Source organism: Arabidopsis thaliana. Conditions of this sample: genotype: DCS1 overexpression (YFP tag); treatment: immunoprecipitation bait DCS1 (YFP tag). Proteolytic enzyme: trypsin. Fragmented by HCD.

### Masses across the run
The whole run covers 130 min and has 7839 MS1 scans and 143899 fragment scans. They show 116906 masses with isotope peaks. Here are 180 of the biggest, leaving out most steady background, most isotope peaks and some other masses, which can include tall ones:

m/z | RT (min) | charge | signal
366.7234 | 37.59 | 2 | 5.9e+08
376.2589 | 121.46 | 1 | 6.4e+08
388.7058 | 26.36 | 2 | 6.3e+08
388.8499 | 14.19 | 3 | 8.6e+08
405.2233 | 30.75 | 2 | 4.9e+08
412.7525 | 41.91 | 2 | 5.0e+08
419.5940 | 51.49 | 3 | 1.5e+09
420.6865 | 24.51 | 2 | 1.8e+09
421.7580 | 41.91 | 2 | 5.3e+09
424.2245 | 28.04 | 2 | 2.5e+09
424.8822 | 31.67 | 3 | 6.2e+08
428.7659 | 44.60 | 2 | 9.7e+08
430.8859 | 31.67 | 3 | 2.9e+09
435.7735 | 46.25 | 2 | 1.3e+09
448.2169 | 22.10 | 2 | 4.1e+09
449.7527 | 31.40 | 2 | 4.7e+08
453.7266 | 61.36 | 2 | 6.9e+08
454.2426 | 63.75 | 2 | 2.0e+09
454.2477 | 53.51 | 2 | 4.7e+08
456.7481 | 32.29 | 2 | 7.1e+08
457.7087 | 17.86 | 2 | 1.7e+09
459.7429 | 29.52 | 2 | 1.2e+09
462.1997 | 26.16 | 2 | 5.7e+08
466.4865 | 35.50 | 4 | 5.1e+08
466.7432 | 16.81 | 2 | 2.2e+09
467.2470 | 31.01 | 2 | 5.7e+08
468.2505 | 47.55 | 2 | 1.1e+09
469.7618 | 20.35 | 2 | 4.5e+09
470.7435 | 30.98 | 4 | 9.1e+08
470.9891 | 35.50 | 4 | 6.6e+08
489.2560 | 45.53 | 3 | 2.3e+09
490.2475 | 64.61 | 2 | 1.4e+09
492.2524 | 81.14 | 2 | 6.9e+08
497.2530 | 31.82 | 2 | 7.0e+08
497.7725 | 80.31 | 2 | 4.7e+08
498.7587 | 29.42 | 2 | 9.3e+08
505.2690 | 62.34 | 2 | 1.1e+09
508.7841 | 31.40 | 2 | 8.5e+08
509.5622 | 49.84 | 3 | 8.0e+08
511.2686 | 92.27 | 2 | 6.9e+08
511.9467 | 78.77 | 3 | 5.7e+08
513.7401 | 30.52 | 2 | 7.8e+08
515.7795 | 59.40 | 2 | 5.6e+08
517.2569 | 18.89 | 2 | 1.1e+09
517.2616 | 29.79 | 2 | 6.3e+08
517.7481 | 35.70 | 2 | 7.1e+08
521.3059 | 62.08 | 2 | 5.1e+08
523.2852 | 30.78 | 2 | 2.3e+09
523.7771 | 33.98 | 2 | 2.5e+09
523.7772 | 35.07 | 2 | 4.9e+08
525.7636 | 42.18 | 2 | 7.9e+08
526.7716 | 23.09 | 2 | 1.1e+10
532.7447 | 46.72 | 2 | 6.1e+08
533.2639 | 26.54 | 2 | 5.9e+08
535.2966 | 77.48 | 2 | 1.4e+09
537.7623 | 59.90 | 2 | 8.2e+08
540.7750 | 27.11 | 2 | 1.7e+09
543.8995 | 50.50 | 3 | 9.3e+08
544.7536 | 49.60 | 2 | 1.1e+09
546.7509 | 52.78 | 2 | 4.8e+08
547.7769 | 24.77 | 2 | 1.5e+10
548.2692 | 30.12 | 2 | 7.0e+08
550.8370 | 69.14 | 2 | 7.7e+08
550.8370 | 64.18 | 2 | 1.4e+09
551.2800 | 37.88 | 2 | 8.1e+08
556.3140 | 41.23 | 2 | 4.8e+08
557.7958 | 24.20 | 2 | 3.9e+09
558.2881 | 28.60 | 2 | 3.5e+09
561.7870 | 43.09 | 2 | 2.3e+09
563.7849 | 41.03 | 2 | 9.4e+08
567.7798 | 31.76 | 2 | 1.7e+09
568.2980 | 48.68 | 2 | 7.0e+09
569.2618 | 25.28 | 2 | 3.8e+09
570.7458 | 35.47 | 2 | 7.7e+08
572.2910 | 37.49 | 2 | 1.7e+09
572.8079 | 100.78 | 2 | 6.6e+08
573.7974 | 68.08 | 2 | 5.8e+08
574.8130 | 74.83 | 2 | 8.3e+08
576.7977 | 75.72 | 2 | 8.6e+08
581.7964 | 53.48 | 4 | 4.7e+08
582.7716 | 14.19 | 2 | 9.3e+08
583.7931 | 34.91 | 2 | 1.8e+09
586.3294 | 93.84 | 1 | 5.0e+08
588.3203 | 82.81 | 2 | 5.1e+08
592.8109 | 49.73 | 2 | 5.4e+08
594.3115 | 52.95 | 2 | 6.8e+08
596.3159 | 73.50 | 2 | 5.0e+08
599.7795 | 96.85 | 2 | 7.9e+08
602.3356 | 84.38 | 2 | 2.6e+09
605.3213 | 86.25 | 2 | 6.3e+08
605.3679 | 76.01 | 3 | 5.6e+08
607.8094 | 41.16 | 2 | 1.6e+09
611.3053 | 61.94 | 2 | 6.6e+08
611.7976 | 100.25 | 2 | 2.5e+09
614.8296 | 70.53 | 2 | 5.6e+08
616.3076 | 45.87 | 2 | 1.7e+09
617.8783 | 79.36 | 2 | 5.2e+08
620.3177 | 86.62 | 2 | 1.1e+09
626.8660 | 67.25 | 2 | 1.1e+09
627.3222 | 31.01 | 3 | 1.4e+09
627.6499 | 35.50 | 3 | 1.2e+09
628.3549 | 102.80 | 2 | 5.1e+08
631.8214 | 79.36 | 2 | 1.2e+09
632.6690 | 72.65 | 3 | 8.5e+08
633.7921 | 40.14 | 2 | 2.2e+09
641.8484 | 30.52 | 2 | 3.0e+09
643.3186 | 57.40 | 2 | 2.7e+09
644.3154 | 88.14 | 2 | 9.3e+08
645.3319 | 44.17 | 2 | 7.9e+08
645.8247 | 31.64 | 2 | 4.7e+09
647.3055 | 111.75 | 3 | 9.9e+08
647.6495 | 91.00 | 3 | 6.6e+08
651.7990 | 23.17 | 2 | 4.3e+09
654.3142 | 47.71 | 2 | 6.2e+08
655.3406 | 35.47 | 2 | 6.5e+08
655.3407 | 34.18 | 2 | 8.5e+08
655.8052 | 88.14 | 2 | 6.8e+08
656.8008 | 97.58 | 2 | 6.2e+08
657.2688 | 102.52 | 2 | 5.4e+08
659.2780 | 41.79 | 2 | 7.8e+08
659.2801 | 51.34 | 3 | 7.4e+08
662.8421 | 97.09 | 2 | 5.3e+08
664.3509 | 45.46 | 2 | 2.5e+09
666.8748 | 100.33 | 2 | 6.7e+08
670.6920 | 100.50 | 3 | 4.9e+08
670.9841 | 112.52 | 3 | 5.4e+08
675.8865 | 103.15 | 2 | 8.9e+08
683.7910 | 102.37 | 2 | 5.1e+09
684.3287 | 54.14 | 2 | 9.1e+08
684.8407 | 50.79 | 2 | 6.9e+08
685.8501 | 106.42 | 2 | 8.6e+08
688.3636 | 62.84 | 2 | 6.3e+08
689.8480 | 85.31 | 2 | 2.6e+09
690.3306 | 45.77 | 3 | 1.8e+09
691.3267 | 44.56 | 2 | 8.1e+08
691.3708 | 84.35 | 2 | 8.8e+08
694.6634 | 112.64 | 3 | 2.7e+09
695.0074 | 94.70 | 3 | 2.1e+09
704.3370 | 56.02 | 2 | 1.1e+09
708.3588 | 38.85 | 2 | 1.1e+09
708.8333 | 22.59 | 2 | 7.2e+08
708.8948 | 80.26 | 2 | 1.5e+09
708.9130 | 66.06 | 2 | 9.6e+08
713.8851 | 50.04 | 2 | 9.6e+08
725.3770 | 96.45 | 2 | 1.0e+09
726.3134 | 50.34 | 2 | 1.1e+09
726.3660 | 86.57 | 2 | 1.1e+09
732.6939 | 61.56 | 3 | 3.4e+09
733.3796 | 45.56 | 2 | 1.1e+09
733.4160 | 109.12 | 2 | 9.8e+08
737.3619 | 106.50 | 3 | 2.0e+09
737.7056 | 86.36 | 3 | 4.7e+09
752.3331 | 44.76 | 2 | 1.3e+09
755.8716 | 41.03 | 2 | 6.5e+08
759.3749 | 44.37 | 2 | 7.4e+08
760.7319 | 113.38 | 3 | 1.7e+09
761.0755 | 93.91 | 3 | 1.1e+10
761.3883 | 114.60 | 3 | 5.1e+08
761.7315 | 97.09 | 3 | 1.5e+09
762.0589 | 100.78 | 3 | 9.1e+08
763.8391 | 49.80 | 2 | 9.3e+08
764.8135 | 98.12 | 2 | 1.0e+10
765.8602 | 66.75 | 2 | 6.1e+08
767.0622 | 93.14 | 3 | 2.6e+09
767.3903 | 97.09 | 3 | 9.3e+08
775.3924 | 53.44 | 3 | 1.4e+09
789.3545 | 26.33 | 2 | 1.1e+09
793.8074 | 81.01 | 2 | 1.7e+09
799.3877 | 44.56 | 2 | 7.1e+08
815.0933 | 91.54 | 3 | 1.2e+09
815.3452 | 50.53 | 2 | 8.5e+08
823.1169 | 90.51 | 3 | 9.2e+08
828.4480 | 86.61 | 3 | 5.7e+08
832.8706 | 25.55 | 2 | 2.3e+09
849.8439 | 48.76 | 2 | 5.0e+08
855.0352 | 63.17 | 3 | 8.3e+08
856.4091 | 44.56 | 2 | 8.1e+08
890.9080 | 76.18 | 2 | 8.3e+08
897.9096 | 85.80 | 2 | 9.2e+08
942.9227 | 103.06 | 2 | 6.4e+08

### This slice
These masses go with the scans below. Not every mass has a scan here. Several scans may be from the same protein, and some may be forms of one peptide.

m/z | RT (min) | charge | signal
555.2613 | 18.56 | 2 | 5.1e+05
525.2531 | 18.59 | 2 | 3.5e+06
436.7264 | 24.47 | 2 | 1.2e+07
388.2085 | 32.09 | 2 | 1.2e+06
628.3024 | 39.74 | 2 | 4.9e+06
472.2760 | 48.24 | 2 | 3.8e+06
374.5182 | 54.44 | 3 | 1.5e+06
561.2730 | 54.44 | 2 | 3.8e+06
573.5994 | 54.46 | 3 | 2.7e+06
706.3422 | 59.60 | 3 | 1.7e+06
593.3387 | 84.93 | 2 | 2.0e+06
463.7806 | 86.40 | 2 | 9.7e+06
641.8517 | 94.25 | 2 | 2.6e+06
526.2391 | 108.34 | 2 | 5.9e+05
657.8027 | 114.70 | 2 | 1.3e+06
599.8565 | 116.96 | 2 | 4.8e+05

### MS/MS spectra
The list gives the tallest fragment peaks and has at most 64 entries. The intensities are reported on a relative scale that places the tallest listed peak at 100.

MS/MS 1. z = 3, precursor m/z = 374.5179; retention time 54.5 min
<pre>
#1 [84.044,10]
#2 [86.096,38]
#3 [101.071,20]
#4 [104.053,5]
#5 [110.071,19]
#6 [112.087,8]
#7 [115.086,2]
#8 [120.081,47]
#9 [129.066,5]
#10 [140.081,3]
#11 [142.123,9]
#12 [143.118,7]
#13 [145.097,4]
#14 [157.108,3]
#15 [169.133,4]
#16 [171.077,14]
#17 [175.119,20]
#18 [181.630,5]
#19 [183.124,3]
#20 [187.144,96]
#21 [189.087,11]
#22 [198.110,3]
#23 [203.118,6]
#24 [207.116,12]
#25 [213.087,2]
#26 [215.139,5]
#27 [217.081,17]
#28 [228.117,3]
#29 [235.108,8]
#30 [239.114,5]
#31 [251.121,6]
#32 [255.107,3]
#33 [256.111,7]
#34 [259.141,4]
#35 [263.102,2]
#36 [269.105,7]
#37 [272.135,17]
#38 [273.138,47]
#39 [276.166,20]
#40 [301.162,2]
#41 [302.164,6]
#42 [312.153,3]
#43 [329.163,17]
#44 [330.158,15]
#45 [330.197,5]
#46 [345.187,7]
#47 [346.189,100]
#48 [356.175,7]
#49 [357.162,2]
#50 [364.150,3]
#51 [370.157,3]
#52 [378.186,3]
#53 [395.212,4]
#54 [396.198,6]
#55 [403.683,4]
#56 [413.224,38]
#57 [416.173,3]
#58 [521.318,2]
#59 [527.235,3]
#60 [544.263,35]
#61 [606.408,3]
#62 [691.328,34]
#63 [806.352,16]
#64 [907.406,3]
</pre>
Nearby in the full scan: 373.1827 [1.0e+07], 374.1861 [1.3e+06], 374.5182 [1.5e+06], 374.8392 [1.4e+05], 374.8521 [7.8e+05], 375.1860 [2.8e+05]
Putative IDs: {"TLTDFMHTR": "99%"}
Protein: Protein REDUCED CHLOROPLAST COVERAGE 1 (REC1, F4HS99) (or a close relative)
Peak labels:
| m/z | ion |
|---|---|
| 86.096 | imm. L/I |
| 104.053 | imm. M |
| 110.071 | imm. H |
| 112.087 | imm. R-NH3 |
| 120.081 | imm. F |
| 157.108 | y1-H2O |
| 175.119 | y1 |
| 187.144 | a2 |
| 189.087 | internal-TD-CO |
| 198.110 | y3-H2O 2+ |
| 207.116 | y3 2+ |
| 215.139 | b2 |
| 217.081 | internal-TD |
| 235.108 | internal-DF-CO |
| 239.114 | internal-HT |
| 259.141 | y2-NH3 |
| 263.102 | internal-DF |
| 269.105 | internal-MH |
| 276.166 | y2 |
| 364.150 | internal-TDF |
| 395.212 | y3-H2O |
| 396.198 | y3-NH3 |
| 403.683 | y6 2+ |
| 413.224 | y3 |
| 416.173 | internal-FMH |
| 527.235 | y4-NH3 |
| 544.263 | y4 |
| 691.328 | y5 |
| 806.352 | y6 |
| 907.406 | y7 |

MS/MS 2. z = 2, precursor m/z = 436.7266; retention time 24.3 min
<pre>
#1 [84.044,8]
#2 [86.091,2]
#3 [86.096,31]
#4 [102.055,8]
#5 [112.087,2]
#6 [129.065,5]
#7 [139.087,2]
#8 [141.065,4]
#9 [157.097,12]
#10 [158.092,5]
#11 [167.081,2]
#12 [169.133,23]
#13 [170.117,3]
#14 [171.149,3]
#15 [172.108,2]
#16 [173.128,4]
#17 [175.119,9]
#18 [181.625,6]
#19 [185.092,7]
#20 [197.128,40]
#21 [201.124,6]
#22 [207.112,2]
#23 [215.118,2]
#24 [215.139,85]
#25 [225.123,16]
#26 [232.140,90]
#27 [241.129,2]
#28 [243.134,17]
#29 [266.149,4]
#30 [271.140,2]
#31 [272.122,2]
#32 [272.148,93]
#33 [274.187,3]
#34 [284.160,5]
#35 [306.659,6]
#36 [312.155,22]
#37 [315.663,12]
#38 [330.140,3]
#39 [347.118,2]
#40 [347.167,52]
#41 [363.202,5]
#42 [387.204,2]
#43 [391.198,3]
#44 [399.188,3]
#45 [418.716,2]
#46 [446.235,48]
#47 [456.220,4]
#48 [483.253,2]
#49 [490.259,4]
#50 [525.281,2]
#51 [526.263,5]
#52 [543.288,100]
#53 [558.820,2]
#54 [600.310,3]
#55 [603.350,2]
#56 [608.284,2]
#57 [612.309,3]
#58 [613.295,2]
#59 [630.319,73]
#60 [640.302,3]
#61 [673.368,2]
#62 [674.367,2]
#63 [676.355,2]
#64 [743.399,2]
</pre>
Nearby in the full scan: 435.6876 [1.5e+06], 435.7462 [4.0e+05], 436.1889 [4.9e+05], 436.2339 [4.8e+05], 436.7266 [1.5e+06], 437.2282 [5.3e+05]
Putative IDs: {"ELSPVDGR": "99%"}
Protein: Protein REDUCED CHLOROPLAST COVERAGE 1 (REC1, F4HS99) (or a close relative)
Peak labels:
| m/z | ion |
|---|---|
| 84.044 | imm. E-H2O |
| 86.096 | imm. L/I |
| 102.055 | a1 |
| 112.087 | imm. R-NH3 |
| 157.097 | internal-SP-CO |
| 158.092 | y1-NH3 |
| 167.081 | internal-SP-H2O |
| 169.133 | internal-PV-CO |
| 173.128 | internal-LS-CO |
| 175.119 | y1 |
| 185.092 | internal-SP |
| 197.128 | internal-PV |
| 201.124 | internal-LS |
| 215.139 | a2 |
| 225.123 | b2-H2O |
| 232.140 | y2 |
| 243.134 | b2 |
| 266.149 | internal-SPV-H2O |
| 272.122 | internal-VDG |
| 272.148 | y5 2+ |
| 284.160 | internal-SPV |
| 306.659 | y6-H2O 2+ |
| 312.155 | b3-H2O |
| 315.663 | y6 2+ |
| 330.140 | y3-NH3 |
| 347.167 | y3 |
| 363.202 | y7-H2O 2+ |
| 399.188 | internal-SPVD |
| 446.235 | y4 |
| 525.281 | y5-H2O |
| 526.263 | y5-NH3 |
| 543.288 | y5 |
| 612.309 | y6-H2O |
| 613.295 | y6-NH3 |
| 630.319 | y6 |
| 743.399 | y7 |

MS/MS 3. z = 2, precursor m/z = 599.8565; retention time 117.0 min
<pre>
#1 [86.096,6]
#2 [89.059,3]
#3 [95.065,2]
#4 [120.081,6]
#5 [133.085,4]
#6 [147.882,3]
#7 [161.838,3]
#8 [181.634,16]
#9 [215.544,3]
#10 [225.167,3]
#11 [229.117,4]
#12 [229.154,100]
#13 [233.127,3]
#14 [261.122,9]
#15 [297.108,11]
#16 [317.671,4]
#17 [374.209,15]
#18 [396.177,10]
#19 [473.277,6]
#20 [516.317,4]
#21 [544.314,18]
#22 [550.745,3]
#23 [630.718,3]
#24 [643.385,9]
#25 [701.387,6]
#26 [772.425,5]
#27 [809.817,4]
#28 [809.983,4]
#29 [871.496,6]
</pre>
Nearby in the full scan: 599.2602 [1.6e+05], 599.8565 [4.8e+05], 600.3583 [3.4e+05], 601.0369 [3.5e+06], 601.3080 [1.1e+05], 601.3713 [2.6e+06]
Putative IDs: no confident match

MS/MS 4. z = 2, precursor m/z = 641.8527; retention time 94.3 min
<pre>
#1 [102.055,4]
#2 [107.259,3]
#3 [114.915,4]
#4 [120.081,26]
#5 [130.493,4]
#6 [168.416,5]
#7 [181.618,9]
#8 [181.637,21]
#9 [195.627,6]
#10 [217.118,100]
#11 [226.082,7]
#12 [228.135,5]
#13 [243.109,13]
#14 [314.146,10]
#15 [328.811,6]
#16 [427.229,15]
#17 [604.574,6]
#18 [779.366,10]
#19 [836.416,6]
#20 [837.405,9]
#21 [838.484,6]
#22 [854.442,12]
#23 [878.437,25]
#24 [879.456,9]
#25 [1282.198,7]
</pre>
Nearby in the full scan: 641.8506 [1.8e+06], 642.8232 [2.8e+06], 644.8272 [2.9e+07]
Putative IDs: {"NQALIDAGAIVPT": "90%"}
Protein: ATP-citrate synthase beta chain protein 2 (ACLB-2, Q9FGX1)
Peak labels:
| m/z | ion |
|---|---|
| 102.055 | y1-H2O |
| 217.118 | y2 |
| 226.082 | b2-NH3 |
| 243.109 | b2 |
| 314.146 | b3 |
| 427.229 | b4 |
| 837.405 | b9-NH3 |
| 854.442 | b9 |

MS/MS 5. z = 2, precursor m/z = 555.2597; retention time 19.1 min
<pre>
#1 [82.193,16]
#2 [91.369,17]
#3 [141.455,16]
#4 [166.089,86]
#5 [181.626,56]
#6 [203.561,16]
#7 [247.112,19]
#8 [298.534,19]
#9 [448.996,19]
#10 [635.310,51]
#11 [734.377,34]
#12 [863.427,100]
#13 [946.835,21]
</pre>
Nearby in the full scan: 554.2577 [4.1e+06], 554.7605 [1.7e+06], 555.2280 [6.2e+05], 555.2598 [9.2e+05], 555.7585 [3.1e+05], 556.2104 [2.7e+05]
Putative IDs: {"VM[Oxidation]EVTETER": "90%"}
Protein: 3beta-hydroxysteroid-dehydrogenase/decarboxylase isoform 1 (3BETAHSD/D1, Q9FX01)
Peak labels:
| m/z | ion |
|---|---|
| 247.112 | b2 |
| 635.310 | y5 |
| 734.377 | y6 |
| 863.427 | y7 |

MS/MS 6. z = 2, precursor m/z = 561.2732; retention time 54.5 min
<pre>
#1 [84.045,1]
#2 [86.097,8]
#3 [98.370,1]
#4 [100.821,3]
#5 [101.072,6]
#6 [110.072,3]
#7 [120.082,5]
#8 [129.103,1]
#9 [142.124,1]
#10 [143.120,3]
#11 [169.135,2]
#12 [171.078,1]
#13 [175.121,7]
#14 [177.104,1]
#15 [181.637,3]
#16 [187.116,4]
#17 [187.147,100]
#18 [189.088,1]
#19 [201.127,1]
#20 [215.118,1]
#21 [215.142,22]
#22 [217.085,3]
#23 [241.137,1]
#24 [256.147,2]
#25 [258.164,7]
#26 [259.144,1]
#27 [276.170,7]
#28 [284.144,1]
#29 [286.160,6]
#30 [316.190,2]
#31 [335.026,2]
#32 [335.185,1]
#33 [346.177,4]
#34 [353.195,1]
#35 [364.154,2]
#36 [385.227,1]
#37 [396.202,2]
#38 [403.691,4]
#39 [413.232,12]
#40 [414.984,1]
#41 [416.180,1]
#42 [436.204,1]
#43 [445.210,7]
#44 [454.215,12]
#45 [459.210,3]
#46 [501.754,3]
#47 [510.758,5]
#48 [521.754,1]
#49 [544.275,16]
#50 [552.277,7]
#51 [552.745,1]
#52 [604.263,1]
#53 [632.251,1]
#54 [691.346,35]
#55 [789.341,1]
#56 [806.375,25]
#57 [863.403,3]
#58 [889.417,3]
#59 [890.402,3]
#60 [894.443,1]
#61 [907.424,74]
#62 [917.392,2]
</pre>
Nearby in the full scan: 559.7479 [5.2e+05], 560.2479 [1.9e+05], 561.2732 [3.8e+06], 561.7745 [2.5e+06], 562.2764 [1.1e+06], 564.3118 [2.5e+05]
Same neutral mass as scan 1, at another charge and at about the same time. Recurring here: that scan's b2, y1, y2, y3, y4, y6 2+ and y7.
Putative IDs: {"TLTDFMHTR": "99%"}
Protein: Protein REDUCED CHLOROPLAST COVERAGE 1 (REC1, F4HS99) (or a close relative)
Peak labels:
| m/z | ion |
|---|---|
| 86.097 | imm. L/I |
| 110.072 | imm. H |
| 120.082 | imm. F |
| 175.121 | y1 |
| 187.147 | a2 |
| 215.142 | b2 |
| 217.085 | internal-TD |
| 259.144 | y2-NH3 |
| 276.170 | y2 |
| 316.190 | b3 |
| 346.177 | y5 2+ |
| 364.154 | internal-TDF |
| 396.202 | y3-NH3 |
| 403.691 | y6 2+ |
| 413.232 | y3 |
| 416.180 | internal-FMH |
| 445.210 | y7-H2O 2+ |
| 454.215 | y7 2+ |
| 501.754 | y8-H2O 2+ |
| 510.758 | y8 2+ |
| 544.275 | y4 |
| 552.277 | precursor-H2O 2+ |
| 691.346 | y5 |
| 789.341 | y6-NH3 |
| 806.375 | y6 |
| 889.417 | y7-H2O |
| 890.402 | y7-NH3 |
| 907.424 | y7 |

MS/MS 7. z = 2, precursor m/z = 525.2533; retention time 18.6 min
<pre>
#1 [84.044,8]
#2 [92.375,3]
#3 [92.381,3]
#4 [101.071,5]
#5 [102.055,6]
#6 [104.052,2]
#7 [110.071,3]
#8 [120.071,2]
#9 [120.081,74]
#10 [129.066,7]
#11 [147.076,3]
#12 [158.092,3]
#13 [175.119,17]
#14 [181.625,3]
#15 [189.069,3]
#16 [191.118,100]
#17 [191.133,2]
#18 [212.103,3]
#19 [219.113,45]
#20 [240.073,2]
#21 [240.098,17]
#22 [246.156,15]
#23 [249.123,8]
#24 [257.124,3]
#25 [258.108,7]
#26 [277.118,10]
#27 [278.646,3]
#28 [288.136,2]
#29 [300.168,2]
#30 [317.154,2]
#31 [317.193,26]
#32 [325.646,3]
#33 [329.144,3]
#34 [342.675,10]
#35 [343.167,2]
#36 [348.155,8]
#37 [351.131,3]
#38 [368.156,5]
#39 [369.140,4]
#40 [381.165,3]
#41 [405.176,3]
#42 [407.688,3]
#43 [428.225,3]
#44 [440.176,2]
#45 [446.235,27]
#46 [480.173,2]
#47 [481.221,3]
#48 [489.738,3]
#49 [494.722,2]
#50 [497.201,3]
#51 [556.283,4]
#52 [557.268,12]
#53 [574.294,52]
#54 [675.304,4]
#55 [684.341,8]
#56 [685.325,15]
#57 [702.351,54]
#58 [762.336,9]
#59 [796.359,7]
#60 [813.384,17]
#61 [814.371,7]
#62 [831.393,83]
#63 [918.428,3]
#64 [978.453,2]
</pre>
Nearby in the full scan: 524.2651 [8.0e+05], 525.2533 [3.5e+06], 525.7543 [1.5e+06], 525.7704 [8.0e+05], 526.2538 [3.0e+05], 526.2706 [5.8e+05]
Putative IDs: {"AFEQQEAAR": "99%"}
Protein: Protein REDUCED CHLOROPLAST COVERAGE 1 (REC1, F4HS99)
Peak labels:
| m/z | ion |
|---|---|
| 84.044 | imm. E-H2O |
| 101.071 | imm. Q |
| 102.055 | imm. E |
| 120.081 | imm. F |
| 158.092 | y1-NH3 |
| 175.119 | y1 |
| 191.118 | a2 |
| 219.113 | b2 |
| 240.098 | internal-EQ-H2O |
| 246.156 | y2 |
| 249.123 | internal-FE-CO |
| 257.124 | internal-QQ |
| 258.108 | internal-EQ |
| 277.118 | internal-FE |
| 278.646 | y5-H2O 2+ |
| 300.168 | y3-NH3 |
| 317.193 | y3 |
| 329.144 | internal-QEA |
| 342.675 | y6-H2O 2+ |
| 343.167 | y6-NH3 2+ |
| 348.155 | b3 |
| 405.176 | internal-FEQ |
| 407.688 | y7-NH3 2+ |
| 428.225 | y4-H2O |
| 446.235 | y4 |
| 481.221 | y8-NH3 2+ |
| 489.738 | y8 2+ |
| 556.283 | y5-H2O |
| 557.268 | y5-NH3 |
| 574.294 | y5 |
| 684.341 | y6-H2O |
| 685.325 | y6-NH3 |
| 702.351 | y6 |
| 813.384 | y7-H2O |
| 814.371 | y7-NH3 |
| 831.393 | y7 |

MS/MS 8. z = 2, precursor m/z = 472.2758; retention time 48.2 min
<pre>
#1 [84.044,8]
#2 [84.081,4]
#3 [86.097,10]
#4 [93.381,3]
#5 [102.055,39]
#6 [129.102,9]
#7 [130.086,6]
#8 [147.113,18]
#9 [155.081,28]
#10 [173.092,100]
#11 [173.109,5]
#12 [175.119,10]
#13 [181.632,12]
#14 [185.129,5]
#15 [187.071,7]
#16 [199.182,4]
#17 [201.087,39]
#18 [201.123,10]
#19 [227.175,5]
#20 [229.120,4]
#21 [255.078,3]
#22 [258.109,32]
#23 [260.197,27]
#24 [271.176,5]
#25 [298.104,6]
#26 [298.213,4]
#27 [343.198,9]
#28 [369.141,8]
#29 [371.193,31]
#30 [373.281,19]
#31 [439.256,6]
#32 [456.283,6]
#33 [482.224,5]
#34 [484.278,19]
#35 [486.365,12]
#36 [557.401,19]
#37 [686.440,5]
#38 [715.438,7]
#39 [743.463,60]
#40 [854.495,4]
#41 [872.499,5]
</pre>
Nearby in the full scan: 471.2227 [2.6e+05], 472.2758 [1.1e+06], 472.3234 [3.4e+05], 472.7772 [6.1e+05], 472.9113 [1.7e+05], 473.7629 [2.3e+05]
Putative IDs: {"AEGEALILK": "99%"}
Protein: 3beta-hydroxysteroid-dehydrogenase/decarboxylase isoform 1 (3BETAHSD/D1, Q9FX01)
Peak labels:
| m/z | ion |
|---|---|
| 84.044 | imm. E-H2O |
| 84.081 | imm. K-NH3 |
| 86.097 | imm. L/I |
| 102.055 | imm. E |
| 129.102 | y1-H2O |
| 130.086 | y1-NH3 |
| 147.113 | y1 |
| 173.092 | a2 |
| 185.129 | internal-AL |
| 187.071 | internal-EG |
| 199.182 | internal-LI-CO |
| 201.087 | b2 |
| 227.175 | internal-LI |
| 258.109 | b3 |
| 260.197 | y2 |
| 298.213 | internal-ALI |
| 369.141 | b4-H2O |
| 371.193 | internal-GEAL |
| 373.281 | y3 |
| 486.365 | y4 |
| 557.401 | y5 |
| 686.440 | y6 |
| 743.463 | y7 |
| 854.495 | y8-H2O |

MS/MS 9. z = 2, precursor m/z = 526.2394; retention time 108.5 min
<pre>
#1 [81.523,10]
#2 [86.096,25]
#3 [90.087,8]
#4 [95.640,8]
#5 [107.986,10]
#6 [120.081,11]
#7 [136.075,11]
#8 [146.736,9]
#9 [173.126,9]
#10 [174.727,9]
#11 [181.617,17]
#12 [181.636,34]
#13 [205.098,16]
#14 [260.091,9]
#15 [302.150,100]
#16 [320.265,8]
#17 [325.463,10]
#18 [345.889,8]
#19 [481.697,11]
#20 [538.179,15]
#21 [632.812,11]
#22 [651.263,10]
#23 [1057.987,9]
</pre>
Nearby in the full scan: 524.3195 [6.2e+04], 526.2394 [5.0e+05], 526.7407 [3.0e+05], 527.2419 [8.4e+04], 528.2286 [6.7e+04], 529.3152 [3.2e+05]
Putative IDs: {"DGSYDLVPW": "99%"}
Protein: Protein REDUCED CHLOROPLAST COVERAGE 1 (REC1, F4HS99)
Peak labels:
| m/z | ion |
|---|---|
| 86.096 | imm. L/I |
| 136.075 | imm. Y |
| 205.098 | y1 |
| 260.091 | b3 |
| 302.150 | y2 |
| 538.179 | b5 |
| 651.263 | b6 |

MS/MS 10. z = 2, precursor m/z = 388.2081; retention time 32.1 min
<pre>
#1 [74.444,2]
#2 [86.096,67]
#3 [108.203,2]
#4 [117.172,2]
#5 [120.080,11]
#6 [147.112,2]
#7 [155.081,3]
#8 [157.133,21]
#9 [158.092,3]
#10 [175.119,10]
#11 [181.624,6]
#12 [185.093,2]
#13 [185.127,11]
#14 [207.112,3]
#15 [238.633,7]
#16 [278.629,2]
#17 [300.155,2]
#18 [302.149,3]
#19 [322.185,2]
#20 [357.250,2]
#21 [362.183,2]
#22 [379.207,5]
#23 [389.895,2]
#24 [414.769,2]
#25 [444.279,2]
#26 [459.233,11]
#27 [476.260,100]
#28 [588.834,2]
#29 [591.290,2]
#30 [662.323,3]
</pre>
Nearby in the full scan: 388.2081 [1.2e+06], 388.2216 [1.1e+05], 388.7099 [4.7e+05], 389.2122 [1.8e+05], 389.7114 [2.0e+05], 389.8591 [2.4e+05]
Putative IDs: {"LADPGFR": "99%"}
Protein: Protein EXECUTER 1, chloroplastic (EX1, Q93YW0)
Peak labels:
| m/z | ion |
|---|---|
| 86.096 | imm. L/I |
| 120.080 | imm. F |
| 155.081 | internal-PG |
| 157.133 | a2 |
| 158.092 | y1-NH3 |
| 175.119 | y1 |
| 185.127 | b2 |
| 238.633 | y4 2+ |
| 300.155 | b3 |
| 302.149 | internal-PGF |
| 322.185 | y2 |
| 362.183 | y3-NH3 |
| 379.207 | y3 |
| 459.233 | y4-NH3 |
| 476.260 | y4 |
| 591.290 | y5 |
| 662.323 | y6 |

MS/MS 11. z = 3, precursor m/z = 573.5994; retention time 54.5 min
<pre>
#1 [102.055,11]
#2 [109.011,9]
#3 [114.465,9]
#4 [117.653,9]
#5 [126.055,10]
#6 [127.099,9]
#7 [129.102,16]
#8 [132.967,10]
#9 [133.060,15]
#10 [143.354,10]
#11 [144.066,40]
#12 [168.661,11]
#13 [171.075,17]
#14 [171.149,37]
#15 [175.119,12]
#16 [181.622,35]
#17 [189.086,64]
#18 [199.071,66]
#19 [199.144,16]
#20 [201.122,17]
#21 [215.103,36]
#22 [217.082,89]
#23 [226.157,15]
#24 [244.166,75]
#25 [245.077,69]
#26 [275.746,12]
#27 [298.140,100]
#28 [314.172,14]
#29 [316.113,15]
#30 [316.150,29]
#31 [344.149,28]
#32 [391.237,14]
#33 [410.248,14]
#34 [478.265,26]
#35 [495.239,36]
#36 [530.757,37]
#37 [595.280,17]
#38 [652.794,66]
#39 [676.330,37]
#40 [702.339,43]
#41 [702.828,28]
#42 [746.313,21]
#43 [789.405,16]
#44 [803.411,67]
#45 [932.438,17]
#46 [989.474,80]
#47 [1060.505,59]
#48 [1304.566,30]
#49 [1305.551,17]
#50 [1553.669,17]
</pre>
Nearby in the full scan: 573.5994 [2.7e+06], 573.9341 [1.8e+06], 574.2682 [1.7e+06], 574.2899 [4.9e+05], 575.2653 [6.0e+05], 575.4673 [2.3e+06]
Putative IDs: {"DTVVDEAGETSHSFPK": "99%"}
Protein: Protein REDUCED CHLOROPLAST COVERAGE 1 (REC1, F4HS99)
Peak labels:
| m/z | ion |
|---|---|
| 102.055 | imm. E |
| 129.102 | y1-H2O |
| 171.149 | internal-VV-CO |
| 189.086 | a2 |
| 199.071 | b2-H2O |
| 199.144 | internal-VV |
| 201.122 | internal-TV |
| 215.103 | internal-VD |
| 217.082 | b2 |
| 226.157 | y2-H2O |
| 244.166 | y2 |
| 245.077 | internal-DE |
| 298.140 | b3-H2O |
| 314.172 | internal-VVD |
| 316.113 | internal-DEA |
| 316.150 | b3 |
| 391.237 | y3 |
| 478.265 | y4 |
| 495.239 | y9 2+ |
| 530.757 | y10 2+ |
| 595.280 | y11 2+ |
| 652.794 | y12 2+ |
| 702.339 | y13 2+ |
| 803.411 | y7 |
| 932.438 | y8 |
| 989.474 | y9 |
| 1060.505 | y10 |
| 1304.566 | y12 |

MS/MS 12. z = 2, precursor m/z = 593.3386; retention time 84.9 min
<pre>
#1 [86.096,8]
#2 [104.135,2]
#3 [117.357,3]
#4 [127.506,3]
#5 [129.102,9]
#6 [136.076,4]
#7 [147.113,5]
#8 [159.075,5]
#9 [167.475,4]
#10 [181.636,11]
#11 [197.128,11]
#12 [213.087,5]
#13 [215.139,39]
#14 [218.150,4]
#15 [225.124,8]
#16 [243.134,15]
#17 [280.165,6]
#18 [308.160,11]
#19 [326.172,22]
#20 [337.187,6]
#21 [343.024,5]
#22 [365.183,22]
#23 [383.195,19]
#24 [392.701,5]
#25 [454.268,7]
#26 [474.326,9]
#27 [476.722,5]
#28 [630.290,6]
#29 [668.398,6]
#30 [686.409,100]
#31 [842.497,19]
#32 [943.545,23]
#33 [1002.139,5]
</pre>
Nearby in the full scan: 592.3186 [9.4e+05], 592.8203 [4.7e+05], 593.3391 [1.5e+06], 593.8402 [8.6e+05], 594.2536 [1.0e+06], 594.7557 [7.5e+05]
Putative IDs: {"ELTGVPDLTLK": "95%"}
Protein: Molybdopterin synthase sulfur carrier subunit (AT9943_LOCUS15170, A0A7G2EWZ4)
Peak labels:
| m/z | ion |
|---|---|
| 86.096 | imm. L/I |
| 129.102 | y1-H2O |
| 147.113 | y1 |
| 159.075 | internal-TG |
| 197.128 | internal-VP |
| 213.087 | internal-PD |
| 215.139 | a2 |
| 225.124 | b2-H2O |
| 243.134 | b2 |
| 326.172 | b3-H2O |
| 383.195 | b4-H2O |
| 474.326 | y4 |
| 668.398 | y6-H2O |
| 686.409 | y6 |
| 842.497 | y8 |
| 943.545 | y9 |

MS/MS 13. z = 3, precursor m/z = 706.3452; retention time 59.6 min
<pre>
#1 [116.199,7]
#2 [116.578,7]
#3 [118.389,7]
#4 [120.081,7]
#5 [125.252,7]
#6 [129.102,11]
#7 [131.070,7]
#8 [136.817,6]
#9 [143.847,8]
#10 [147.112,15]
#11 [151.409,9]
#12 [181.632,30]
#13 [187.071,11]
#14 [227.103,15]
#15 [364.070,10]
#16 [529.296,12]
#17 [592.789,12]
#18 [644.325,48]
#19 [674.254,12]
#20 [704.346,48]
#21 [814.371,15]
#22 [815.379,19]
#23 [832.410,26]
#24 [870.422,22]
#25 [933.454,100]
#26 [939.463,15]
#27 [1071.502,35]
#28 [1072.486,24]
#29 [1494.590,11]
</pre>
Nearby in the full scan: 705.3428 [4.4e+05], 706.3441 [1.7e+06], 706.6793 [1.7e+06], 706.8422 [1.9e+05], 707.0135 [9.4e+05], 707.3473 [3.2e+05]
Putative IDs: {"KEISADPESNITQGEEEIK": "90%"}
Protein: Protein REDUCED CHLOROPLAST COVERAGE 1 (REC1, F4HS99)
Peak labels:
| m/z | ion |
|---|---|
| 129.102 | y1-H2O |
| 147.112 | y1 |
| 187.071 | internal-AD |
| 227.103 | internal-PE |
| 529.296 | b5 |
| 592.789 | b11 2+ |
| 644.325 | b6 |
| 704.346 | y6 |
| 815.379 | y7-NH3 |
| 832.410 | y7 |
| 870.422 | b8 |
| 933.454 | y8 |
| 1071.502 | b10 |

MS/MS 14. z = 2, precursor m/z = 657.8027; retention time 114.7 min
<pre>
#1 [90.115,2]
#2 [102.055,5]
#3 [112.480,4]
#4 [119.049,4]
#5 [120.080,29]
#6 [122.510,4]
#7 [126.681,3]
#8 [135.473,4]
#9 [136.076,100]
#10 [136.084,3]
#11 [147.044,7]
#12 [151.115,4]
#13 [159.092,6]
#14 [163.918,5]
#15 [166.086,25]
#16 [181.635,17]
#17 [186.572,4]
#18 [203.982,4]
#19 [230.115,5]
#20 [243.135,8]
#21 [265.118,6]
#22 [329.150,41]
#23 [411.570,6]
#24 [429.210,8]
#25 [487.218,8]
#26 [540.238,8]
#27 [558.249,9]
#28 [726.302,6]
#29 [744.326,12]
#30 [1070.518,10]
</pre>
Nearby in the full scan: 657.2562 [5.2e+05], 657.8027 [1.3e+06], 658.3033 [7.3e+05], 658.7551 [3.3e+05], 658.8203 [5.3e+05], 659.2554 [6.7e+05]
Putative IDs: {"TQDAAAWLEYF": "99%"}
Protein: Protein REDUCED CHLOROPLAST COVERAGE 1 (REC1, F4HS99) (or a close relative)
Peak labels:
| m/z | ion |
|---|---|
| 102.055 | imm. E |
| 120.080 | imm. F |
| 136.076 | imm. Y |
| 159.092 | imm. W |
| 166.086 | y1 |
| 230.115 | b2 |
| 243.135 | internal-LE |
| 329.150 | y2 |
| 429.210 | internal-WLE |
| 487.218 | b5 |
| 540.238 | b6-H2O |
| 558.249 | b6 |
| 744.326 | b7 |

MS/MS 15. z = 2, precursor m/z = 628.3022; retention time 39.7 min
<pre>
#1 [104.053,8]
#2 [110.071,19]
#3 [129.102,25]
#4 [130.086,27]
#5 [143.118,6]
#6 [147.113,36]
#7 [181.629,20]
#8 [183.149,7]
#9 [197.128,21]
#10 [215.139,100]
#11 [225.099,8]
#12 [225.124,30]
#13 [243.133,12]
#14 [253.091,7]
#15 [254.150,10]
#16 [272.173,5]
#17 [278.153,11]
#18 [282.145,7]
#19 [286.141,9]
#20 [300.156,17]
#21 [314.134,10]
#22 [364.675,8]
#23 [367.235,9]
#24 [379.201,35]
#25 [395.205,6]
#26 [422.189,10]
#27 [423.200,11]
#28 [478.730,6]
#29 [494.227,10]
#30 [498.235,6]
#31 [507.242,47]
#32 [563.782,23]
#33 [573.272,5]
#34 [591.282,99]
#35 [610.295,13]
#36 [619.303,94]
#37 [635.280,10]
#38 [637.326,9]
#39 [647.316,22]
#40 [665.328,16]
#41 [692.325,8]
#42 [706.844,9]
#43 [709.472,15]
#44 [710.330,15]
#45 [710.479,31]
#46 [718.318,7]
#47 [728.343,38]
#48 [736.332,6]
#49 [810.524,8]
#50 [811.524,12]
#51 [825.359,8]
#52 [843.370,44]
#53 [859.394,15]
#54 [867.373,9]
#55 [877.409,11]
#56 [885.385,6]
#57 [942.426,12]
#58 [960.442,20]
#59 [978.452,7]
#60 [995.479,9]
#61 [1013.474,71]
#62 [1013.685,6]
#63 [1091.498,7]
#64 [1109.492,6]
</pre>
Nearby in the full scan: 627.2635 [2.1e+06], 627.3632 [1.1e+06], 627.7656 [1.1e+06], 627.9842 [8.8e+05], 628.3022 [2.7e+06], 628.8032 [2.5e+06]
Putative IDs: {"ELGLDHPDTMK": "99%"}
Protein: Protein REDUCED CHLOROPLAST COVERAGE 1 (REC1, F4HS99) (or a close relative)
Peak labels:
| m/z | ion |
|---|---|
| 104.053 | imm. M |
| 110.071 | imm. H |
| 129.102 | y1-H2O |
| 130.086 | y1-NH3 |
| 147.113 | y1 |
| 215.139 | a2 |
| 225.124 | b2-H2O |
| 243.133 | b2 |
| 278.153 | y2 |
| 282.145 | b3-H2O |
| 286.141 | internal-GLD |
| 300.156 | b3 |
| 314.134 | internal-PDT |
| 364.675 | y6 2+ |
| 379.201 | y3 |
| 422.189 | y7 2+ |
| 423.200 | internal-GLDH |
| 478.730 | y8 2+ |
| 494.227 | y4 |
| 498.235 | y9-H2O 2+ |
| 507.242 | y9 2+ |
| 563.782 | y10 2+ |
| 573.272 | y5-H2O |
| 591.282 | y5 |
| 619.303 | precursor-H2O 2+ |
| 647.316 | b6-H2O |
| 665.328 | b6 |
| 710.330 | y6-H2O |
| 728.343 | y6 |
| 825.359 | y7-H2O |
| 843.370 | y7 |
| 859.394 | b8-H2O |
| 877.409 | b8 |
| 960.442 | b9-H2O |
| 978.452 | b9 |
| 1013.474 | y9 |
| 1091.498 | b10-H2O |
| 1109.492 | b10 |

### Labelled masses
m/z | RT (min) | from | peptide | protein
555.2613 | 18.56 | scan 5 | VM[Oxidation]EVTETER | 3BETAHSD/D1
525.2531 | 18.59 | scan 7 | AFEQQEAAR | REC1
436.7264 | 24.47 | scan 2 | ELSPVDGR | REC1 (or a close relative)
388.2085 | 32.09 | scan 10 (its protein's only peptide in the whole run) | LADPGFR | EX1 (rests on one peptide)
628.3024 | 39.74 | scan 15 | ELGLDHPDTMK | REC1 (or a close relative)
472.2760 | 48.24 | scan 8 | AEGEALILK | 3BETAHSD/D1
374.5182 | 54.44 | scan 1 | TLTDFMHTR | REC1 (or a close relative)
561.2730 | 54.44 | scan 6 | TLTDFMHTR | REC1 (or a close relative)
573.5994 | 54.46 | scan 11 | DTVVDEAGETSHSFPK | REC1
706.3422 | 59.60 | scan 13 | KEISADPESNITQGEEEIK | REC1
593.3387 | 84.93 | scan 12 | ELTGVPDLTLK | Molybdopterin synthase sulfur carrier subunit (A0A7G2EWZ4)
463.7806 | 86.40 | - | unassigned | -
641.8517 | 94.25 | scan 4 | NQALIDAGAIVPT | ACLB-2
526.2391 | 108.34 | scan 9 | DGSYDLVPW | REC1
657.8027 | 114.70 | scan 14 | TQDAAAWLEYF | REC1 (or a close relative)
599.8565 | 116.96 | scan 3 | unassigned | -

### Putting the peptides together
- Scans 1, 2, 6, 7, 9, 11, 13, 14 and 15: 8 peptides of Protein REDUCED CHLOROPLAST COVERAGE 1 (REC1, F4HS99). These scans cover residues 158-173, 318-326, 697-713, 955-965, 1089-1099, 1103-1111 and 1460-1478 of its 1797 residues. 4 of the peptides could also come from a close relative.
- Scans 5 and 8: 2 peptides of 3beta-hydroxysteroid-dehydrogenase/decarboxylase isoform 1 (3BETAHSD/D1, Q9FX01). These scans cover residues 2-10 and 166-174 of its 439 residues.